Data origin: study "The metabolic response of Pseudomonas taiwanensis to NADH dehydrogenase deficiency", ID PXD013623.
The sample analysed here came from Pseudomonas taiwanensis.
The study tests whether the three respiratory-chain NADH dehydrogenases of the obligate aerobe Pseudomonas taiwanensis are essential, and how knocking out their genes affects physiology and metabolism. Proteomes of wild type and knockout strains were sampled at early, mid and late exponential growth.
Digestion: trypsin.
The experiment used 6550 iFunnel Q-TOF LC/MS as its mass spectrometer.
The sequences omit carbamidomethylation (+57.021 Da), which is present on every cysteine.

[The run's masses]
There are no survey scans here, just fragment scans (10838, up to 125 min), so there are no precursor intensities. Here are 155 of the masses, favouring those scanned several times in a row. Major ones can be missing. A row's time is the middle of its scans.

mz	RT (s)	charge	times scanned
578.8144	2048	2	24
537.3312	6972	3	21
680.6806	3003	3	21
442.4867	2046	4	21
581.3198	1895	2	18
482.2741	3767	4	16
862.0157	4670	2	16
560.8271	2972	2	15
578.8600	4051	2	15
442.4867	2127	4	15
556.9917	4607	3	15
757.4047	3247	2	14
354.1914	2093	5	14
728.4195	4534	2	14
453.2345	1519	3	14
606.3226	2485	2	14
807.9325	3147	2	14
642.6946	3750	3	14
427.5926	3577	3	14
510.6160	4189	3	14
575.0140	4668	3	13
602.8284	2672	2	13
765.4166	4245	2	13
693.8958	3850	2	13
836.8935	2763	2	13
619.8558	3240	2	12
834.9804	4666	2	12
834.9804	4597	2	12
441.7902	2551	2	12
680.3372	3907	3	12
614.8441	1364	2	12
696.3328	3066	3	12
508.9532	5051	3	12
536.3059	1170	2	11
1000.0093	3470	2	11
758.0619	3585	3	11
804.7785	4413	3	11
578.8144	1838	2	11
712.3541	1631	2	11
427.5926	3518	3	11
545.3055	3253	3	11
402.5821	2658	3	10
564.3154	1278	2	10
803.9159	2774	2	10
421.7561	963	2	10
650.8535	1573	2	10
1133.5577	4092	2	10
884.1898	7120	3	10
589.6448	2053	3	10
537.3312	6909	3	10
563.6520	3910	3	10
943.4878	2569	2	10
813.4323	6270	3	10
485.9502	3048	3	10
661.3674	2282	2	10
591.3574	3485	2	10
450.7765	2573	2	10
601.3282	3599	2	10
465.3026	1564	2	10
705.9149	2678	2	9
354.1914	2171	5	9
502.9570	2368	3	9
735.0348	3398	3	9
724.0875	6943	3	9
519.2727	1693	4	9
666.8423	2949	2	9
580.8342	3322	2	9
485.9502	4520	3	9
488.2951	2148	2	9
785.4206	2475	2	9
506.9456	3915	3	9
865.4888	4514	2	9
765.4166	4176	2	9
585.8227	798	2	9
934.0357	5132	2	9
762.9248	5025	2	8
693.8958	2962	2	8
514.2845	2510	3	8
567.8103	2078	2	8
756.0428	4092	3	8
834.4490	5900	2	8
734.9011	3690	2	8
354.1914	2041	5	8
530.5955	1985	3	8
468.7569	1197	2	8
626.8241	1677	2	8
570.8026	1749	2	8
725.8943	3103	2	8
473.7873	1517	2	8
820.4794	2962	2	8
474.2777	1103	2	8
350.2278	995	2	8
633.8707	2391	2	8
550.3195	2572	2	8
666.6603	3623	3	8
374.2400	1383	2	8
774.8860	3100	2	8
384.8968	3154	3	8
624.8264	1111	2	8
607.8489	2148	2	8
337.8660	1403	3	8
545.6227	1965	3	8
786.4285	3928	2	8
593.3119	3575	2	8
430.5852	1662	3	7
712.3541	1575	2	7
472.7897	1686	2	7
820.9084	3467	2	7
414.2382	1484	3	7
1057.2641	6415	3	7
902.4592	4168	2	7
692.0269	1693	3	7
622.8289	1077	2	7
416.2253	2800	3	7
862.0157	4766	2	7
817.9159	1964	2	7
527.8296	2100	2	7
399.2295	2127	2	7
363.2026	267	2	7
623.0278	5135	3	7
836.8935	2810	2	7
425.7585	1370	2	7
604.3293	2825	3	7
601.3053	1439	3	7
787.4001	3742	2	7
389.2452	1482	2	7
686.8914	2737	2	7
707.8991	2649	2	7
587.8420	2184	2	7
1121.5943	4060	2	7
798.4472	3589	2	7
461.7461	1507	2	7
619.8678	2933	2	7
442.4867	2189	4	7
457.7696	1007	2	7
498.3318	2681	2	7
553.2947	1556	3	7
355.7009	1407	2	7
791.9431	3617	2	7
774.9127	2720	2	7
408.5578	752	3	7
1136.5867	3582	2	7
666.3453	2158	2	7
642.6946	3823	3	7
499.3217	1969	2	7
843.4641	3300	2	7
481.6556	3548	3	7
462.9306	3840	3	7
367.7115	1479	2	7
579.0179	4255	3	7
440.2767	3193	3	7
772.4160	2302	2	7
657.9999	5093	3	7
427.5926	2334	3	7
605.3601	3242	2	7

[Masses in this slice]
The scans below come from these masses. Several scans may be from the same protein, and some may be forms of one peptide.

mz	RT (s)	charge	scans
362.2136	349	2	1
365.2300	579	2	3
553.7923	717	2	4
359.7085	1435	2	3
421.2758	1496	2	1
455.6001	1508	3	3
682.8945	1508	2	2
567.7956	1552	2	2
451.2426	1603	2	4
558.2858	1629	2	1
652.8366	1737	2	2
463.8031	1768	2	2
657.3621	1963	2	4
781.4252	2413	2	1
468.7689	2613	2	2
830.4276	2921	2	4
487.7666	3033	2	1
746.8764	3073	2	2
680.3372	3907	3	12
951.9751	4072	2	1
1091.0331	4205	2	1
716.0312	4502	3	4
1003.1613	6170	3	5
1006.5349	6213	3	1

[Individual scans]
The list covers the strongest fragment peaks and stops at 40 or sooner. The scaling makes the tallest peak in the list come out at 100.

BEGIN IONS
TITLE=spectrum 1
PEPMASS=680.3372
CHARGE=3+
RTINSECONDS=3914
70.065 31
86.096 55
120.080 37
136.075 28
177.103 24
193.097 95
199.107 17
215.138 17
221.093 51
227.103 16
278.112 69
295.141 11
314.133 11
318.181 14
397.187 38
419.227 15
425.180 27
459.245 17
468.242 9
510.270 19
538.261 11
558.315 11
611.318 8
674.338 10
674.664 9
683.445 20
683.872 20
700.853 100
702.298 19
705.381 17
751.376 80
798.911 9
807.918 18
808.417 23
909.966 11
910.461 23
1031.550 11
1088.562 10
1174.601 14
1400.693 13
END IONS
Likeliest peptide: GYGFITPESGPDLFVHFR - near certain
Source protein: Cold-shock protein (HU747_07510, A0ABR6V5D2)
Matched peaks: [(70.07, "immonium P"), (86.10, "immonium L/I"), (120.08, "immonium F"), (136.08, "immonium Y"), (193.10, "a2"), (199.11, "internal TP"), (215.14, "internal IT"), (221.09, "b2"), (227.10, "internal PE"), (278.11, "b3"), (314.13, "internal PES"), (318.18, "internal GFI"), (397.19, "a4"), (419.23, "internal GFIT"), (425.18, "b4"), (459.25, "y3"), (510.27, "a5"), (538.26, "b5"), (558.32, "y4"), (674.34, "precursor-H2O 3+"), (674.66, "precursor-NH3 3+"), (700.85, "y12 2+"), (705.38, "y5"), (751.38, "y13 2+"), (798.91, "y14-H2O 2+"), (807.92, "y14 2+"), (808.42, "y14 2+ isotope"), (909.97, "y16 2+"), (910.46, "y16 2+ isotope"), (1174.60, "y10"), (1400.69, "y12")]

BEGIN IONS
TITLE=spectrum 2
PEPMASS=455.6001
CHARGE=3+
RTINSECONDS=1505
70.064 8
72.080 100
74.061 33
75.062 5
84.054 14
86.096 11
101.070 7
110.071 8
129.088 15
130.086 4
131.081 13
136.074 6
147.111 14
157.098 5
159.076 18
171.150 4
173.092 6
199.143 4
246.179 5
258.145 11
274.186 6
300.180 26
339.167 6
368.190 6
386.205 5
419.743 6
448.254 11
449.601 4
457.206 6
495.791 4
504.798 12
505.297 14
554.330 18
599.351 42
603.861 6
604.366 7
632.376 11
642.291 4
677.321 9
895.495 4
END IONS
Likeliest peptide: TGVVLGHEGIGVVK - near certain
Source protein: alcohol dehydrogenase (adhP, A0ABR6V3V1)
Matched peaks: [(72.08, "immonium V"), (74.06, "y1 2+"), (86.10, "immonium L/I"), (110.07, "immonium H"), (130.09, "y1-NH3"), (131.08, "a2"), (147.11, "y1"), (157.10, "internal GV"), (159.08, "b2"), (171.15, "internal VV-CO"), (199.14, "internal VV"), (246.18, "y2"), (258.15, "b3"), (419.74, "y8 2+"), (448.25, "y9 2+"), (449.60, "precursor-H2O 3+"), (495.79, "y10-H2O 2+"), (504.80, "y10 2+"), (505.30, "y10 2+ isotope"), (554.33, "y11 2+"), (603.86, "y12 2+"), (604.37, "y12 2+ isotope"), (632.38, "y13 2+"), (895.50, "y9")]

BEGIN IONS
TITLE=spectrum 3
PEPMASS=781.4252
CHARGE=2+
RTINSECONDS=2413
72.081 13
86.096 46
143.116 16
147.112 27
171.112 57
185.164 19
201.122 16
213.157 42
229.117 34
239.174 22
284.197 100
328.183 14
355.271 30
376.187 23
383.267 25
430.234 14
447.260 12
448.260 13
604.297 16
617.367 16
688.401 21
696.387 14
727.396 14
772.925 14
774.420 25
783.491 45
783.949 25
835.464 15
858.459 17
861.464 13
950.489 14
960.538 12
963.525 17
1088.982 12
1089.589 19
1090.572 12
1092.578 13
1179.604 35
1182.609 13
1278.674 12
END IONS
Likeliest peptide: AVIVSEQFAGLNSVK - near certain
Source protein: BolA family transcriptional regulator (HU747_11795, A0ABR6V6Y2)
Matched peaks: [(72.08, "immonium V"), (86.10, "immonium L/I"), (143.12, "a2"), (147.11, "y1"), (171.11, "b2"), (284.20, "b3"), (355.27, "a4"), (383.27, "b4"), (430.23, "y4-NH3"), (447.26, "y4"), (617.37, "y6"), (688.40, "y7"), (696.39, "y13 2+"), (727.40, "b7"), (772.93, "precursor-NH3 2+"), (835.46, "y8"), (963.53, "y9"), (1092.58, "y10"), (1179.60, "y11"), (1278.67, "y12")]

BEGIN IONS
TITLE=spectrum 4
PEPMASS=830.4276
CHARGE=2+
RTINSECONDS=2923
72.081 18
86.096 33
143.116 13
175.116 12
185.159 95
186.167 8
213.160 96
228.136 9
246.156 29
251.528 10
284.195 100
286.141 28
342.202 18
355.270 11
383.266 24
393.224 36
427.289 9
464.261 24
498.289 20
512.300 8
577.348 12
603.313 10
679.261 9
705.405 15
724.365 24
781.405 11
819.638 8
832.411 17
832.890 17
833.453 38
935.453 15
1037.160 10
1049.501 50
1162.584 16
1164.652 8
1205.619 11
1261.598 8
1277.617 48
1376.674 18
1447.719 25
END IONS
Likeliest peptide: VIAVDINDDQLAFAR - very likely
Source protein: alcohol dehydrogenase (adhP, A0ABR6V3V1)
Matched peaks: [(72.08, "immonium V"), (86.10, "immonium L/I"), (175.12, "y1"), (213.16, "b2"), (228.14, "internal IN"), (246.16, "y2"), (284.20, "b3"), (286.14, "internal AVD"), (355.27, "a4"), (383.27, "b4"), (393.22, "y3"), (464.26, "y4"), (498.29, "b5"), (577.35, "y5"), (705.41, "y6"), (724.37, "y13 2+"), (935.45, "y8"), (1049.50, "y9"), (1162.58, "y10"), (1277.62, "y11"), (1376.67, "y12"), (1447.72, "y13")]

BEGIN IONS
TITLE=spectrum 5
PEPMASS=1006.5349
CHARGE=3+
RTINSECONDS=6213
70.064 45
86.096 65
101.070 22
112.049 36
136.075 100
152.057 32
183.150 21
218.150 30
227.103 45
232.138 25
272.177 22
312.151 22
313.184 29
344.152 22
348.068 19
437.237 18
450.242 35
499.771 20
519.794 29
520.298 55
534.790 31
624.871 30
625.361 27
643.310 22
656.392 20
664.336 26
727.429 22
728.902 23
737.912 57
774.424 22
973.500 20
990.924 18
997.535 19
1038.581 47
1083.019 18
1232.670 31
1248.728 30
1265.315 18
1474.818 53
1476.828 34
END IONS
Likeliest peptide: WIDEVLQIALQYAPEPLPDVAPEIVAK - very likely
Source protein: Lon protease (lon, A0A7L9GA83)
Matched peaks: [(70.06, "immonium P"), (86.10, "immonium L/I"), (101.07, "immonium Q"), (136.08, "immonium Y"), (218.15, "y2"), (227.10, "internal PE"), (272.18, "a2"), (437.24, "internal PEPL"), (519.79, "y10 2+"), (624.87, "y12 2+"), (643.31, "b5"), (656.39, "y6"), (727.43, "y7"), (728.90, "y14-H2O 2+"), (737.91, "y14 2+"), (997.54, "b8"), (1038.58, "y10"), (1248.73, "y12"), (1474.82, "y14")]

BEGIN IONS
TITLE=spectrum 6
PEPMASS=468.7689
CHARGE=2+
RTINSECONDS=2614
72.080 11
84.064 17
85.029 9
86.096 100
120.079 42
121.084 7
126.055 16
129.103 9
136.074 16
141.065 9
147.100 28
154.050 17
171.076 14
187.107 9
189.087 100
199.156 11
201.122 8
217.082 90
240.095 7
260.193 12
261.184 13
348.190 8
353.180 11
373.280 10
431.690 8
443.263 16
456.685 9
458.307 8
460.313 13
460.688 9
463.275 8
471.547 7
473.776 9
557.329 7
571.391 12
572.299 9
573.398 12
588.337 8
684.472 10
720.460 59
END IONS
Likeliest peptide: SEFLSLIK - near certain
Source protein: GTP cyclohydrolase 1 (folE, A0A7L9G930)
Matched peaks: [(86.10, "immonium L/I"), (120.08, "immonium F"), (121.08, "immonium F isotope"), (129.10, "y1-H2O"), (189.09, "a2"), (201.12, "internal LS"), (217.08, "b2"), (260.19, "y2"), (348.19, "internal FLS"), (373.28, "y3"), (460.31, "y4"), (573.40, "y5"), (720.46, "y6")]

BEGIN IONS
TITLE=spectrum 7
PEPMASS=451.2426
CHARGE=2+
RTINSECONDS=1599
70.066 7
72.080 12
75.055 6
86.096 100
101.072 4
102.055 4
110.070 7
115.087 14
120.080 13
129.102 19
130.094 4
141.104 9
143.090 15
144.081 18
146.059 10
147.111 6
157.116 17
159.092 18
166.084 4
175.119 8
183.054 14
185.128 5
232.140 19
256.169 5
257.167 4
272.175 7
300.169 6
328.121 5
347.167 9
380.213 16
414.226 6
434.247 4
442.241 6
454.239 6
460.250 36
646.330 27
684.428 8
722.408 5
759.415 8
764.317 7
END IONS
Likeliest peptide: AALWLDGR - near certain
Source protein: 4-hydroxy-tetrahydrodipicolinate reductase (dapB, A0ABR6V3L9)
Matched peaks: [(86.10, "immonium L/I"), (115.09, "a2"), (159.09, "immonium W"), (175.12, "y1"), (185.13, "internal AL"), (232.14, "y2"), (256.17, "b3"), (272.18, "internal LW-CO"), (300.17, "internal LW"), (347.17, "y3"), (380.21, "y6 2+"), (442.24, "b4"), (460.25, "y4"), (646.33, "y5"), (759.42, "y6")]

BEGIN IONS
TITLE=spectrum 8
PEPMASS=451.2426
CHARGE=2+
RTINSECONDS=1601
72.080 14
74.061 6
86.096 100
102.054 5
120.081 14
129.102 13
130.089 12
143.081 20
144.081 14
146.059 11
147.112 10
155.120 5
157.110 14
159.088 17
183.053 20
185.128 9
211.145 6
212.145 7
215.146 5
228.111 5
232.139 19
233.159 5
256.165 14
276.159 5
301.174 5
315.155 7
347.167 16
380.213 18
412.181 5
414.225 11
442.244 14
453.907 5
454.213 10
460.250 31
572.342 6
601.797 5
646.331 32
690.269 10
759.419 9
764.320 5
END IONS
Same precursor as scan 7 and at about the same time. Shared peaks include scan 7's b3, b4, y2, y3, y4, y5, y6 and y6 2+.
Likeliest peptide: AALWLDGR - near certain
Source protein: 4-hydroxy-tetrahydrodipicolinate reductase (dapB, A0ABR6V3L9)
Matched peaks: [(86.10, "immonium L/I"), (143.08, "b2"), (185.13, "internal AL"), (232.14, "y2"), (256.17, "b3"), (315.16, "y5-NH3 2+"), (347.17, "y3"), (380.21, "y6 2+"), (442.24, "b4"), (460.25, "y4"), (646.33, "y5"), (759.42, "y6")]

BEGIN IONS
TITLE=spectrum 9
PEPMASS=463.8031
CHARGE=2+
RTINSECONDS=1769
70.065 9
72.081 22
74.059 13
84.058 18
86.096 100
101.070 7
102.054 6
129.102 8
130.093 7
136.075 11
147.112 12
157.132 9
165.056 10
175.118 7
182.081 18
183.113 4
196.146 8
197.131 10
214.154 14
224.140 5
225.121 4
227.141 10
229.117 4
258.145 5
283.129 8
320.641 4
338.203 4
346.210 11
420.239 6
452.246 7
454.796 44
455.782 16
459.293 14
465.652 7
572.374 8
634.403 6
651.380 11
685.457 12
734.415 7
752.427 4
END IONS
Likeliest peptide: QILLLAQK - near certain
Source protein: Lon protease (lon, A0A7L9GA83)
Matched peaks: [(86.10, "immonium L/I"), (101.07, "a1"), (129.10, "y1-H2O"), (147.11, "y1"), (214.15, "a2"), (224.14, "b2-H2O"), (225.12, "b2-NH3"), (258.15, "y2-NH3"), (338.20, "b3-NH3"), (346.21, "y3"), (454.80, "precursor-H2O 2+"), (459.29, "y4"), (572.37, "y5"), (685.46, "y6")]

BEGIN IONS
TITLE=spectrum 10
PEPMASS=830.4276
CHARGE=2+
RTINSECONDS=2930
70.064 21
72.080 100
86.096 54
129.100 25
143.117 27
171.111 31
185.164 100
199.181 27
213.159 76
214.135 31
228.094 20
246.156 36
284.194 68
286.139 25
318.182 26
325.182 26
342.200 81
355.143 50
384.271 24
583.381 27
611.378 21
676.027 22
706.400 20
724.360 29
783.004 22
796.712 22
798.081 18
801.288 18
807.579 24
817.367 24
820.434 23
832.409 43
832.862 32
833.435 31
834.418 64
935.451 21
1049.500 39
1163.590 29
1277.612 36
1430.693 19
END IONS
The same precursor as scan 4 and at about the same time. Shared peaks include scan 4's b2, b3, y2, y8, y9, y11 and y13 2+.
Likeliest peptide: VIAVDINDDQLAFAR - very likely
Source protein: alcohol dehydrogenase (adhP, A0ABR6V3V1)
Matched peaks: [(72.08, "immonium V"), (86.10, "immonium L/I"), (185.16, "a2"), (213.16, "b2"), (246.16, "y2"), (284.19, "b3"), (286.14, "internal AVD"), (583.38, "a6"), (611.38, "b6"), (724.36, "y13 2+"), (820.43, "y7"), (935.45, "y8"), (1049.50, "y9"), (1277.61, "y11"), (1430.69, "y13-NH3")]

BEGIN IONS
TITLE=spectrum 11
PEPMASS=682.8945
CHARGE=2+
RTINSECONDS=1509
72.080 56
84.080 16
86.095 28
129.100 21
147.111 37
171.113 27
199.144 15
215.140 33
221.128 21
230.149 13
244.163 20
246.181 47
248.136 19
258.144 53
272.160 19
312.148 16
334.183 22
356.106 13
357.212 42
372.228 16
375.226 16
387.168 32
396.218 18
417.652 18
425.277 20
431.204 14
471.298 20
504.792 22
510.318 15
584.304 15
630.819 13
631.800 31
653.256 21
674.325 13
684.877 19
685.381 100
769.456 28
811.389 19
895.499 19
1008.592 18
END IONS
Same neutral mass as scan 2, in a different charge state and at about the same time. The peaks in common include that scan's b3, y1, y2, y9 and y10 2+.
Likeliest peptide: TGVVLGHEGIGVVK - very likely
Source protein: alcohol dehydrogenase (adhP, A0ABR6V3V1)
Matched peaks: [(72.08, "immonium V"), (84.08, "immonium K-NH3"), (86.10, "immonium L/I"), (129.10, "y1-H2O"), (147.11, "y1"), (230.15, "a3"), (246.18, "y2"), (258.14, "b3"), (357.21, "b4"), (504.79, "y10 2+"), (895.50, "y9"), (1008.59, "y10")]

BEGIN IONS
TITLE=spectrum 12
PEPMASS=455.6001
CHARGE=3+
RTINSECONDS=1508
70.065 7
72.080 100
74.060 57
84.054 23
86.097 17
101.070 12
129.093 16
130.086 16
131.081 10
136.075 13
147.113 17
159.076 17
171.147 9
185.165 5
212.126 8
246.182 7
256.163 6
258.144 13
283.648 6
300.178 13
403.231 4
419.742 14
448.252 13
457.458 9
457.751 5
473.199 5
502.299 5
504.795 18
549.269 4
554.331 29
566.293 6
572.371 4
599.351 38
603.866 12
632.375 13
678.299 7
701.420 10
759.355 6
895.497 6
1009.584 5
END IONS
The same precursor as scan 2 and at about the same time. Recurring here: that scan's y2, y8 2+, y9, y9 2+, y10 2+, y11 2+, y12 2+ and y13 2+.
Likeliest peptide: TGVVLGHEGIGVVK - near certain
Source protein: alcohol dehydrogenase (adhP, A0ABR6V3V1)
Matched peaks: [(72.08, "immonium V"), (74.06, "y1 2+"), (86.10, "immonium L/I"), (130.09, "y1-NH3"), (131.08, "a2"), (147.11, "y1"), (159.08, "b2"), (246.18, "y2"), (256.16, "internal GVV"), (258.14, "b3"), (419.74, "y8 2+"), (448.25, "y9 2+"), (504.80, "y10 2+"), (554.33, "y11 2+"), (572.37, "y6"), (603.87, "y12 2+"), (632.38, "y13 2+"), (701.42, "y7"), (895.50, "y9")]

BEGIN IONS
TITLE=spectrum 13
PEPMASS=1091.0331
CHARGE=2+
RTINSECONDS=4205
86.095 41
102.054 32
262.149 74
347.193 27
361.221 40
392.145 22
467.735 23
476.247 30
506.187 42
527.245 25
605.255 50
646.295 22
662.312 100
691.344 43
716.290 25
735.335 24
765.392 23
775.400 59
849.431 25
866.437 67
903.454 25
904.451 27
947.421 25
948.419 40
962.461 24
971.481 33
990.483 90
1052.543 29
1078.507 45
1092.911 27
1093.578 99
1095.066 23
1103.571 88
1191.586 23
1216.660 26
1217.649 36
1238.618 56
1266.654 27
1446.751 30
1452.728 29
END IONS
Likeliest peptide: SLEQNYTEILSQIGEDVSR - toss-up or SLEQNYTEILSQLGEDVSR - toss-up
I/L variants: identical fragment masses.
Source protein: GTP cyclohydrolase 1 (folE, A0A7L9G930)
Matched peaks for the first candidate: [(86.10, "immonium L/I"), (262.15, "y2"), (361.22, "y3"), (476.25, "y4"), (662.31, "y6"), (735.34, "b6"), (775.40, "y7"), (903.45, "y8"), (904.45, "y8 isotope"), (947.42, "b8-H2O"), (990.48, "y9"), (1078.51, "b9"), (1103.57, "y10"), (1191.59, "b10"), (1216.66, "y11"), (1446.75, "y13")]

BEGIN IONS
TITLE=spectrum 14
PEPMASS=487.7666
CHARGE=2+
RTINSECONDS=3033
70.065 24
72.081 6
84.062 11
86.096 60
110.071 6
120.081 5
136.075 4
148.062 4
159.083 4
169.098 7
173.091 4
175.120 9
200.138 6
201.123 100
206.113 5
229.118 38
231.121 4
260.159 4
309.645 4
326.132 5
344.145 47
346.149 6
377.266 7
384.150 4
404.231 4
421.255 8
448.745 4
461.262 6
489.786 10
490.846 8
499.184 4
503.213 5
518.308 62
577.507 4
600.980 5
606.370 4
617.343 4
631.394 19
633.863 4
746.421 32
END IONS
Likeliest peptide: DLDIPFVR - near certain
Source protein: Phosphoglucosamine mutase (glmM, A0A7L9GL79)
Matched peaks: [(70.07, "immonium P"), (72.08, "immonium V"), (86.10, "immonium L/I"), (120.08, "immonium F"), (175.12, "y1"), (201.12, "a2"), (229.12, "b2"), (326.13, "b3-H2O"), (344.15, "b3"), (404.23, "y3-NH3"), (421.26, "y3"), (518.31, "y4"), (631.39, "y5"), (746.42, "y6")]

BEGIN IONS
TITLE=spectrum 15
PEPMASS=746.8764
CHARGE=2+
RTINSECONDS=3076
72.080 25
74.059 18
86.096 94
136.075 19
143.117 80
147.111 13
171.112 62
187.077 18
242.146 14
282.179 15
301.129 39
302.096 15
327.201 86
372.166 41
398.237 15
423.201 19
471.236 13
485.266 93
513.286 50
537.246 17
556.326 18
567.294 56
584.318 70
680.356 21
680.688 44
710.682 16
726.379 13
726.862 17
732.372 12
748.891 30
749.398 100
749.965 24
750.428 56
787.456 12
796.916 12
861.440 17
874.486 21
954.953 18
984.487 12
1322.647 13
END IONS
Likeliest peptide: AVADDFSAVDEIIK - very likely
Source protein: Polyprenyl synthetase family protein (HU747_13055, A0ABR6V7U9)
Matched peaks: [(72.08, "immonium V"), (86.10, "immonium L/I"), (143.12, "a2"), (147.11, "y1"), (171.11, "b2"), (242.15, "b3"), (302.10, "internal ADD"), (787.46, "y7"), (874.49, "y8"), (1322.65, "y12")]

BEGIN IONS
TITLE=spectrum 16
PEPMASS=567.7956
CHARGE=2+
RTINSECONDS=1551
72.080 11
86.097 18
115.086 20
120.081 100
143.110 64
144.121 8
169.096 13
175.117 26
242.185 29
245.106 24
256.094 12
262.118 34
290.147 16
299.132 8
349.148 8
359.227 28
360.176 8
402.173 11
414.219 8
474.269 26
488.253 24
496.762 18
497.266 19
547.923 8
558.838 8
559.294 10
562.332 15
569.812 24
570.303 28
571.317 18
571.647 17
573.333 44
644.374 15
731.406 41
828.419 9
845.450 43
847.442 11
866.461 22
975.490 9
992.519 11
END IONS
Likeliest peptide: AAFNSAVDALR - near certain
Source protein: alcohol dehydrogenase (adhP, A0ABR6V3V1)
Matched peaks: [(72.08, "immonium V"), (86.10, "immonium L/I"), (115.09, "a2"), (120.08, "immonium F"), (175.12, "y1"), (262.12, "internal FN"), (290.15, "b3"), (349.15, "internal FNS"), (414.22, "y8-H2O 2+"), (474.27, "y4"), (488.25, "y9-NH3 2+"), (496.76, "y9 2+"), (497.27, "y9 2+ isotope"), (573.33, "y5"), (644.37, "y6"), (731.41, "y7"), (828.42, "y8-NH3"), (845.45, "y8"), (975.49, "y9-NH3"), (992.52, "y9")]

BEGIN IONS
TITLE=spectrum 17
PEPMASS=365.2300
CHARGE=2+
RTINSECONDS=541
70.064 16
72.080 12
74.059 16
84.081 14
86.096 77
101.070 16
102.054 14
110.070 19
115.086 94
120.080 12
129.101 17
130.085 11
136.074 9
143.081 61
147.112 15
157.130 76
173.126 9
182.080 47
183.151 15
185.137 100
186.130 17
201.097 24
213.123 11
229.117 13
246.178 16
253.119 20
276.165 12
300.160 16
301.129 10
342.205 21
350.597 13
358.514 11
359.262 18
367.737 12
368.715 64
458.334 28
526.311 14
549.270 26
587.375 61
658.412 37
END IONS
Likeliest peptide: AAEVLVK - very likely
Source protein: Thiazole synthase (thiG, A0A7L9GM29)
Matched peaks: [(72.08, "immonium V"), (84.08, "immonium K-NH3"), (86.10, "immonium L/I"), (102.05, "immonium E"), (115.09, "a2"), (129.10, "y1-H2O"), (130.09, "y1-NH3"), (143.08, "b2"), (147.11, "y1"), (246.18, "y2"), (359.26, "y3"), (458.33, "y4"), (587.38, "y5"), (658.41, "y6")]

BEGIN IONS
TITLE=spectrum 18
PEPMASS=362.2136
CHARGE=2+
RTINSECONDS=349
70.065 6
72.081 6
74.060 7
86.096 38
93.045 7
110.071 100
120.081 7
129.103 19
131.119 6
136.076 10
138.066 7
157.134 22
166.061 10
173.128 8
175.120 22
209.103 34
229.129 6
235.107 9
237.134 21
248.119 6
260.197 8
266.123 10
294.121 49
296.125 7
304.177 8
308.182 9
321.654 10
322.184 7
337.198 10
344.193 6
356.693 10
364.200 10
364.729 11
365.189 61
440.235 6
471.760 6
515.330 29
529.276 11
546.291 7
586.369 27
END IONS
Likeliest peptide: HAIVAGR - very likely
Source protein: Thiazole synthase (thiG, A0A7L9GM29)
Matched peaks: [(72.08, "immonium V"), (86.10, "immonium L/I"), (110.07, "immonium H"), (175.12, "y1"), (209.10, "b2"), (304.18, "b3-H2O"), (322.18, "b3"), (515.33, "y5"), (586.37, "y6")]

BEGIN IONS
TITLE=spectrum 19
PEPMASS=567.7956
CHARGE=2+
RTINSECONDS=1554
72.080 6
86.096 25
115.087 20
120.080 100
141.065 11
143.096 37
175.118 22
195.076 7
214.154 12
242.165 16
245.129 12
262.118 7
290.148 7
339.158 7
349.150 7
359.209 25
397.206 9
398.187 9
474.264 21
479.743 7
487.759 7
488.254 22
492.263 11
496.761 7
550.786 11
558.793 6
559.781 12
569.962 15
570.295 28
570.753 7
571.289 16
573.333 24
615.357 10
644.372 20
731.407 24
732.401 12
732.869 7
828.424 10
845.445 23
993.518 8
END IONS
Same precursor as scan 16 and at about the same time. Recurring here: scan 16's b3, y1, y4, y5, y6, y7, y8 and y9 2+.
Likeliest peptide: AAFNSAVDALR - near certain
Source protein: alcohol dehydrogenase (adhP, A0ABR6V3V1)
Matched peaks: [(72.08, "immonium V"), (86.10, "immonium L/I"), (115.09, "a2"), (120.08, "immonium F"), (175.12, "y1"), (262.12, "internal FN"), (290.15, "b3"), (349.15, "internal FNS"), (474.26, "y4"), (487.76, "y9-H2O 2+"), (488.25, "y9-NH3 2+"), (496.76, "y9 2+"), (558.79, "precursor-H2O 2+"), (573.33, "y5"), (644.37, "y6"), (731.41, "y7"), (828.42, "y8-NH3"), (845.45, "y8")]

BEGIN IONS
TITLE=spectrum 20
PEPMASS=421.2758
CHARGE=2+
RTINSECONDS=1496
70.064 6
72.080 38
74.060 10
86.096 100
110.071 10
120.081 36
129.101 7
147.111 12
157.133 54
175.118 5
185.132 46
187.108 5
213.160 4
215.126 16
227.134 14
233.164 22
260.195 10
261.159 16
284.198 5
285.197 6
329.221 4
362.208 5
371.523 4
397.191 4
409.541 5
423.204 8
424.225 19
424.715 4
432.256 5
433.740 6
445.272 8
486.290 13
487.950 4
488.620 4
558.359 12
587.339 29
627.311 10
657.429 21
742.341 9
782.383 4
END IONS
Likeliest peptide: AIVIALNK - near certain
Source protein: GTPase Der (der, A0ABR6V4L0)
Matched peaks: [(72.08, "immonium V"), (86.10, "immonium L/I"), (129.10, "y1-H2O"), (147.11, "y1"), (157.13, "a2"), (185.13, "b2"), (213.16, "internal IV"), (261.16, "y2"), (284.20, "b3"), (329.22, "y6 2+"), (445.27, "y4"), (558.36, "y5"), (657.43, "y6")]

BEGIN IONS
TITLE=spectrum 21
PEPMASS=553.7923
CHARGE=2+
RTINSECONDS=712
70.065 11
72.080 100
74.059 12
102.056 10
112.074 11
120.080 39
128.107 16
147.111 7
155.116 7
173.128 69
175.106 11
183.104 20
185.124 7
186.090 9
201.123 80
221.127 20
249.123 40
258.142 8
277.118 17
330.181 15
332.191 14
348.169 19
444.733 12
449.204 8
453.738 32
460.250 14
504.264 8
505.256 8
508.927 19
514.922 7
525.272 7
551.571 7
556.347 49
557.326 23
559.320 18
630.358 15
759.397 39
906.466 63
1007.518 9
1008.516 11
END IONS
Likeliest peptide: VTFEAVQGQK - near certain
Source protein: Cold-shock protein (HU747_07510, A0ABR6V5D2)
Matched peaks: [(72.08, "immonium V"), (74.06, "immonium T"), (102.06, "immonium E"), (120.08, "immonium F"), (147.11, "y1"), (173.13, "a2"), (201.12, "b2"), (221.13, "internal TF-CO"), (249.12, "internal TF"), (258.14, "y2-NH3"), (277.12, "internal FE"), (330.18, "b3-H2O"), (332.19, "y3"), (444.73, "y8-H2O 2+"), (449.20, "internal TFEA"), (453.74, "y8 2+"), (460.25, "y4"), (504.26, "y9 2+"), (559.32, "y5"), (630.36, "y6"), (759.40, "y7"), (906.47, "y8"), (1007.52, "y9"), (1008.52, "y9 isotope")]

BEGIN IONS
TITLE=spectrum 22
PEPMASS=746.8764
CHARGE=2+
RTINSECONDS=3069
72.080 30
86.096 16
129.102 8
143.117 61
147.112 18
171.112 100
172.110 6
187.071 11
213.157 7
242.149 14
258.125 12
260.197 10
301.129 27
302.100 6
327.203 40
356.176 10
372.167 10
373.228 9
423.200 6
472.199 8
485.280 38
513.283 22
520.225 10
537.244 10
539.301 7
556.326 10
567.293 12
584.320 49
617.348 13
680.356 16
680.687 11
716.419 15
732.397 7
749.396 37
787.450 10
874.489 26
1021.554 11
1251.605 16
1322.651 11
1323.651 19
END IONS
Same precursor as scan 15 and at about the same time. Shared peaks include that scan's b2, b3, y1, y7, y8 and y12.
Likeliest peptide: AVADDFSAVDEIIK - near certain
Source protein: Polyprenyl synthetase family protein (HU747_13055, A0ABR6V7U9)
Matched peaks: [(72.08, "immonium V"), (86.10, "immonium L/I"), (129.10, "y1-H2O"), (143.12, "a2"), (147.11, "y1"), (171.11, "b2"), (187.07, "internal AD"), (242.15, "b3"), (260.20, "y2"), (472.20, "b5"), (617.35, "y5"), (716.42, "y6"), (787.45, "y7"), (874.49, "y8"), (1021.55, "y9"), (1251.61, "y11"), (1322.65, "y12")]

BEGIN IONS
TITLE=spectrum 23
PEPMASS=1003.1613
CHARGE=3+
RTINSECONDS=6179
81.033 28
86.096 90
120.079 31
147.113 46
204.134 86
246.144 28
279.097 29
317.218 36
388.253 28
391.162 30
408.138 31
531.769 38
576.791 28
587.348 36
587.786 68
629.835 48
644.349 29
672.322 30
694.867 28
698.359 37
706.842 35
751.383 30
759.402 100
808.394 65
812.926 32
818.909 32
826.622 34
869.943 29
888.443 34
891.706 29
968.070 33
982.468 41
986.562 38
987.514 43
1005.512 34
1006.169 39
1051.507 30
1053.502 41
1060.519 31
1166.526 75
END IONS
Likeliest peptide: TFGDHLGVAFQLVDDLLDYEGDAQALGK - very likely
Source protein: Polyprenyl synthetase family protein (HU747_13055, A0ABR6V7U9)
Matched peaks: [(86.10, "immonium L/I"), (120.08, "immonium F"), (147.11, "y1"), (204.13, "y2"), (279.10, "internal DY"), (317.22, "y3"), (388.25, "y4"), (408.14, "internal DYE"), (587.35, "y6"), (759.40, "y8"), (808.39, "b15 2+"), (888.44, "y9"), (1051.51, "y10"), (1060.52, "b19 2+"), (1166.53, "y11")]

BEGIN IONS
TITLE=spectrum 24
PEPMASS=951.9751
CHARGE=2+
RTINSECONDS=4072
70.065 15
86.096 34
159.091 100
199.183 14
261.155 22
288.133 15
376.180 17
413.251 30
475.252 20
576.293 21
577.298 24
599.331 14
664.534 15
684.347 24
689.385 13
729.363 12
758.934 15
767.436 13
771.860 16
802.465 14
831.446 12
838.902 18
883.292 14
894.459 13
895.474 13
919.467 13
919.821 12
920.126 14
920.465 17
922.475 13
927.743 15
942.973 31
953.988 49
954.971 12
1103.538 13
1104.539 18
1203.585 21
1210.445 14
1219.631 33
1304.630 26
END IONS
Likeliest peptide: LLWWTGDDNLITVDGGK - near certain
Source protein: Inactive transglutaminase family protein (HU747_13710, A0ABR6V8Z4)
Matched peaks: [(86.10, "immonium L/I"), (159.09, "immonium W"), (199.18, "a2"), (261.16, "y3"), (288.13, "internal WT"), (376.18, "y4"), (413.25, "b3"), (475.25, "y5"), (576.29, "y6"), (599.33, "b4"), (689.39, "y7"), (802.47, "y8"), (838.90, "y15 2+"), (942.97, "precursor-H2O 2+"), (1203.59, "y12"), (1304.63, "y13")]

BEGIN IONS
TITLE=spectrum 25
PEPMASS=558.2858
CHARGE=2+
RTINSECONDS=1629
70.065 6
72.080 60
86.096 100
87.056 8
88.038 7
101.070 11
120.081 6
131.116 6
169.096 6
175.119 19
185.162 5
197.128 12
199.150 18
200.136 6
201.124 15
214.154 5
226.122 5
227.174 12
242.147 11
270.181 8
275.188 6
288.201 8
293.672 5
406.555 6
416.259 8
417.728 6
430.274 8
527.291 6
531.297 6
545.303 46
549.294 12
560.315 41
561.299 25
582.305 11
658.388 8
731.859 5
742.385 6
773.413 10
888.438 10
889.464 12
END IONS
Likeliest peptide: GGLDDLEQIR - near certain
Source protein: Polyprenyl synthetase family protein (HU747_13055, A0ABR6V7U9)
Matched peaks: [(86.10, "immonium L/I"), (87.06, "a2"), (88.04, "immonium D"), (101.07, "immonium Q"), (175.12, "y1"), (200.14, "a3"), (214.15, "internal QI-CO"), (242.15, "internal QI"), (288.20, "y2"), (416.26, "y3"), (527.29, "y4-H2O"), (545.30, "y4"), (658.39, "y5"), (773.41, "y6"), (888.44, "y7")]

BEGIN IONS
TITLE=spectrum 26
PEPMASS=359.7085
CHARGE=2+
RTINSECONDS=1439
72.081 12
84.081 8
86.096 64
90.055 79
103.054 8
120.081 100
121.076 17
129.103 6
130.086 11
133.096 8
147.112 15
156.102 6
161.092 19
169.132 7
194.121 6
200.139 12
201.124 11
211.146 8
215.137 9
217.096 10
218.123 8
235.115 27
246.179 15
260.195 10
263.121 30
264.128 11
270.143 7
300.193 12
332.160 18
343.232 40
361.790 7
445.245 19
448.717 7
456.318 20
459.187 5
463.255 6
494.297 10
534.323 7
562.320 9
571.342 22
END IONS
Likeliest peptide: unknown

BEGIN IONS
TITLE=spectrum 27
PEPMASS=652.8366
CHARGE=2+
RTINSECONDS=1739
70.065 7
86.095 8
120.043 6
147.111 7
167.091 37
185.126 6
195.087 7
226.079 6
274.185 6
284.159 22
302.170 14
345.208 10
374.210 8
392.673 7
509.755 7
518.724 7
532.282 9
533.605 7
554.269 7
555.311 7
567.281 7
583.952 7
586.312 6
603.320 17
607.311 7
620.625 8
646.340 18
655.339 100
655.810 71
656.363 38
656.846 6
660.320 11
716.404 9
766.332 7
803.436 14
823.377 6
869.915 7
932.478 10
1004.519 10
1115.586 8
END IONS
Likeliest peptide: TSLAESIAAATNR - near certain
Source protein: Lon protease (lon, A0A7L9GA83)
Matched peaks: [(86.10, "immonium L/I"), (284.16, "b3-H2O"), (302.17, "b3"), (532.28, "y5"), (603.32, "y6"), (716.40, "y7"), (803.44, "y8"), (932.48, "y9")]

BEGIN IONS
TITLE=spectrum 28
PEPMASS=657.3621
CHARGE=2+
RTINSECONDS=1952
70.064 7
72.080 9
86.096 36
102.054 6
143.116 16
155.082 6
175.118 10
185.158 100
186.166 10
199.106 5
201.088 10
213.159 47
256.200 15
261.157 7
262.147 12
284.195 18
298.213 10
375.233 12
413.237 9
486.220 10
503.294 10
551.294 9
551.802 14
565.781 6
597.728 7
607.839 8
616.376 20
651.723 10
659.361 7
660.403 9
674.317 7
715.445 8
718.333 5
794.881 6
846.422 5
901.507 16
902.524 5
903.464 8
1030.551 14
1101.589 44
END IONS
Likeliest peptide: VIAEGEVLQLSR - very likely
Source protein: Polyprenyl synthetase family protein (HU747_13055, A0ABR6V7U9)
Matched peaks: [(72.08, "immonium V"), (86.10, "immonium L/I"), (102.05, "immonium E"), (175.12, "y1"), (201.09, "internal AE"), (213.16, "b2"), (256.20, "a3"), (262.15, "y2"), (284.20, "b3"), (375.23, "y3"), (413.24, "b4"), (503.29, "y4"), (551.29, "y10 2+"), (607.84, "y11 2+"), (616.38, "y5"), (715.45, "y6"), (901.51, "y8"), (1030.55, "y9"), (1101.59, "y10")]

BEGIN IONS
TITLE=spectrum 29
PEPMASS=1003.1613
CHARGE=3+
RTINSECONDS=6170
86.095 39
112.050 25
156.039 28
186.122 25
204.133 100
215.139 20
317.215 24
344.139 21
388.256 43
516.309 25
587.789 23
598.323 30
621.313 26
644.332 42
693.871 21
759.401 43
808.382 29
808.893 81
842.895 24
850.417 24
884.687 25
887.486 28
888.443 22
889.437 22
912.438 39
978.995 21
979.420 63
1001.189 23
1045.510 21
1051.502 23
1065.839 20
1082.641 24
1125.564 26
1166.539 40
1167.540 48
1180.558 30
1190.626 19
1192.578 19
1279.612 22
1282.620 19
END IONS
The same precursor as scan 23 and at about the same time. The peaks in common include that scan's b15 2+, y2, y3, y4, y8, y9, y10 and y11.
Likeliest peptide: TFGDHLGVAFQLVDDLLDYEGDAQALGK - very likely
Source protein: Polyprenyl synthetase family protein (HU747_13055, A0ABR6V7U9)
Matched peaks: [(86.10, "immonium L/I"), (186.12, "y2-H2O"), (204.13, "y2"), (317.22, "y3"), (388.26, "y4"), (516.31, "y5"), (759.40, "y8"), (808.38, "b15 2+"), (888.44, "y9"), (979.00, "b18 2+"), (1045.51, "b10"), (1051.50, "y10"), (1166.54, "y11"), (1167.54, "y11 isotope"), (1279.61, "y12")]

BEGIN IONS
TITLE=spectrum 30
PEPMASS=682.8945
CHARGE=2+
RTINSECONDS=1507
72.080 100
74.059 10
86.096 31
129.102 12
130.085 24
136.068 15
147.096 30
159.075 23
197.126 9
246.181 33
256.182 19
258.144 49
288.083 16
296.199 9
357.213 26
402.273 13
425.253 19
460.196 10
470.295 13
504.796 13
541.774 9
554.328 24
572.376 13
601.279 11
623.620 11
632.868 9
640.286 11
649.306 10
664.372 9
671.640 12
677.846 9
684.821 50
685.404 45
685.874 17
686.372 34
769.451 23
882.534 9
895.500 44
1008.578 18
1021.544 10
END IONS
Same precursor as scan 11 and at about the same time. Shared peaks include scan 11's b3, b4, y2, y9, y10 and y10 2+.
Likeliest peptide: TGVVLGHEGIGVVK - near certain
Source protein: alcohol dehydrogenase (adhP, A0ABR6V3V1)
Matched peaks: [(72.08, "immonium V"), (74.06, "a1"), (86.10, "immonium L/I"), (129.10, "y1-H2O"), (130.09, "y1-NH3"), (159.08, "b2"), (246.18, "y2"), (258.14, "b3"), (357.21, "b4"), (402.27, "y4"), (470.30, "b5"), (504.80, "y10 2+"), (554.33, "y11 2+"), (572.38, "y6"), (664.37, "b7"), (895.50, "y9"), (1008.58, "y10")]

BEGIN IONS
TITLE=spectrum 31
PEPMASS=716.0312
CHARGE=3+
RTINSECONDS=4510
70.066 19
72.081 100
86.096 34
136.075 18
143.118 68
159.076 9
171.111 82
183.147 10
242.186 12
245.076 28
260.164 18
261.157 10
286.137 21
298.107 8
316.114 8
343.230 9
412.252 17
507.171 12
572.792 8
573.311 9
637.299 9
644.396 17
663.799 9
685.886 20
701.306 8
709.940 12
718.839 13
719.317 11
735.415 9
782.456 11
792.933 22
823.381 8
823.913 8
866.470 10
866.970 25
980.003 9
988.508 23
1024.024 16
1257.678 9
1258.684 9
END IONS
Likeliest peptide: VADEFDVLIDFTHPSVTLK - near certain
Source protein: 4-hydroxy-tetrahydrodipicolinate reductase (dapB, A0ABR6V3L9)
Matched peaks: [(70.07, "immonium P"), (72.08, "immonium V"), (86.10, "immonium L/I"), (143.12, "a2"), (171.11, "b2"), (242.19, "y2-H2O"), (245.08, "internal DE"), (286.14, "b3"), (316.11, "internal ADE"), (343.23, "y3-H2O"), (507.17, "internal DEFD"), (572.79, "y10 2+"), (644.40, "y6"), (685.89, "y12 2+"), (735.42, "y13 2+"), (792.93, "y14 2+"), (866.47, "y15 2+"), (980.00, "y17-NH3 2+"), (988.51, "y17 2+"), (1024.02, "y18 2+"), (1257.68, "y11"), (1258.68, "y11 isotope")]

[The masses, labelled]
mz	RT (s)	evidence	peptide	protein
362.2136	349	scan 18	HAIVAGR	thiG
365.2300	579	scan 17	AAEVLVK	thiG
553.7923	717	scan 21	VTFEAVQGQK	Cold-shock protein (A0ABR6V5D2)
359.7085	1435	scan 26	not assigned	-
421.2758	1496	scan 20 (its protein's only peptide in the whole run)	AIVIALNK	der (rests on one peptide)
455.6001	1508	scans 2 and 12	TGVVLGHEGIGVVK	adhP
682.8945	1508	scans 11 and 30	TGVVLGHEGIGVVK	adhP
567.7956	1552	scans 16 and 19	AAFNSAVDALR	adhP
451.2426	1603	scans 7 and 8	AALWLDGR	dapB
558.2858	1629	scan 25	GGLDDLEQIR	Polyprenyl synthetase family protein (A0ABR6V7U9)
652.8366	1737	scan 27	TSLAESIAAATNR	lon
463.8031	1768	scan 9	QILLLAQK	lon
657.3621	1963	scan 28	VIAEGEVLQLSR	Polyprenyl synthetase family protein (A0ABR6V7U9)
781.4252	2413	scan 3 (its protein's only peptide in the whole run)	AVIVSEQFAGLNSVK	BolA family transcriptional regulator (A0ABR6V6Y2) (rests on one peptide)
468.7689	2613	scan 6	SEFLSLIK	folE
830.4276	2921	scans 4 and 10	VIAVDINDDQLAFAR	adhP
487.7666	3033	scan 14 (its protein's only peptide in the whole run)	DLDIPFVR	glmM (rests on one peptide)
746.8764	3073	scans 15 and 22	AVADDFSAVDEIIK	Polyprenyl synthetase family protein (A0ABR6V7U9)
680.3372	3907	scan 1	GYGFITPESGPDLFVHFR	Cold-shock protein (A0ABR6V5D2)
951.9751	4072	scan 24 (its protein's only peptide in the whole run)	LLWWTGDDNLITVDGGK	Inactive transglutaminase family protein (A0ABR6V8Z4) (rests on one peptide)
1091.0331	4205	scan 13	SLEQNYTEILSQIGEDVSR (I or L uncertain)	folE
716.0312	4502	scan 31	VADEFDVLIDFTHPSVTLK	dapB
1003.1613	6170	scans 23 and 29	TFGDHLGVAFQLVDDLLDYEGDAQALGK	Polyprenyl synthetase family protein (A0ABR6V7U9)
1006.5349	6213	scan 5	WIDEVLQIALQYAPEPLPDVAPEIVAK	lon

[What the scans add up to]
- Scans 1 and 21: 2 peptides of Cold-shock protein (HU747_07510, A0ABR6V5D2). These scans cover residues 17-34 and 50-59 of its 70 residues.
- Scans 2, 4, 10, 11, 12, 16, 19 and 30: 3 peptides of alcohol dehydrogenase (adhP, A0ABR6V3V1). These scans cover residues 52-65, 189-203 and 240-250 of its 336 residues.
- Scans 5, 9 and 27: 3 peptides of Lon protease (lon, A0A7L9GA83). These scans cover residues 45-52, 359-371 and 757-783 of its 798 residues.
- Scans 6 and 13: 2 peptides of GTP cyclohydrolase 1 (folE, A0A7L9G930). These scans cover residues 2-20 and 174-181 of its 181 residues.
- Scans 7, 8 and 31: 2 peptides of 4-hydroxy-tetrahydrodipicolinate reductase (dapB, A0ABR6V3L9). These scans cover residues 66-84 and 247-254 of its 268 residues.
- Scans 15, 22, 23, 25, 28 and 29: 4 peptides of Polyprenyl synthetase family protein (HU747_13055, A0ABR6V7U9). These scans cover residues 9-22, 141-152, 198-225 and 262-271 of its 322 residues.
- Scans 17 and 18: 2 peptides of Thiazole synthase (thiG, A0A7L9GM29). These scans cover residues 132-138 and 239-245 of its 270 residues.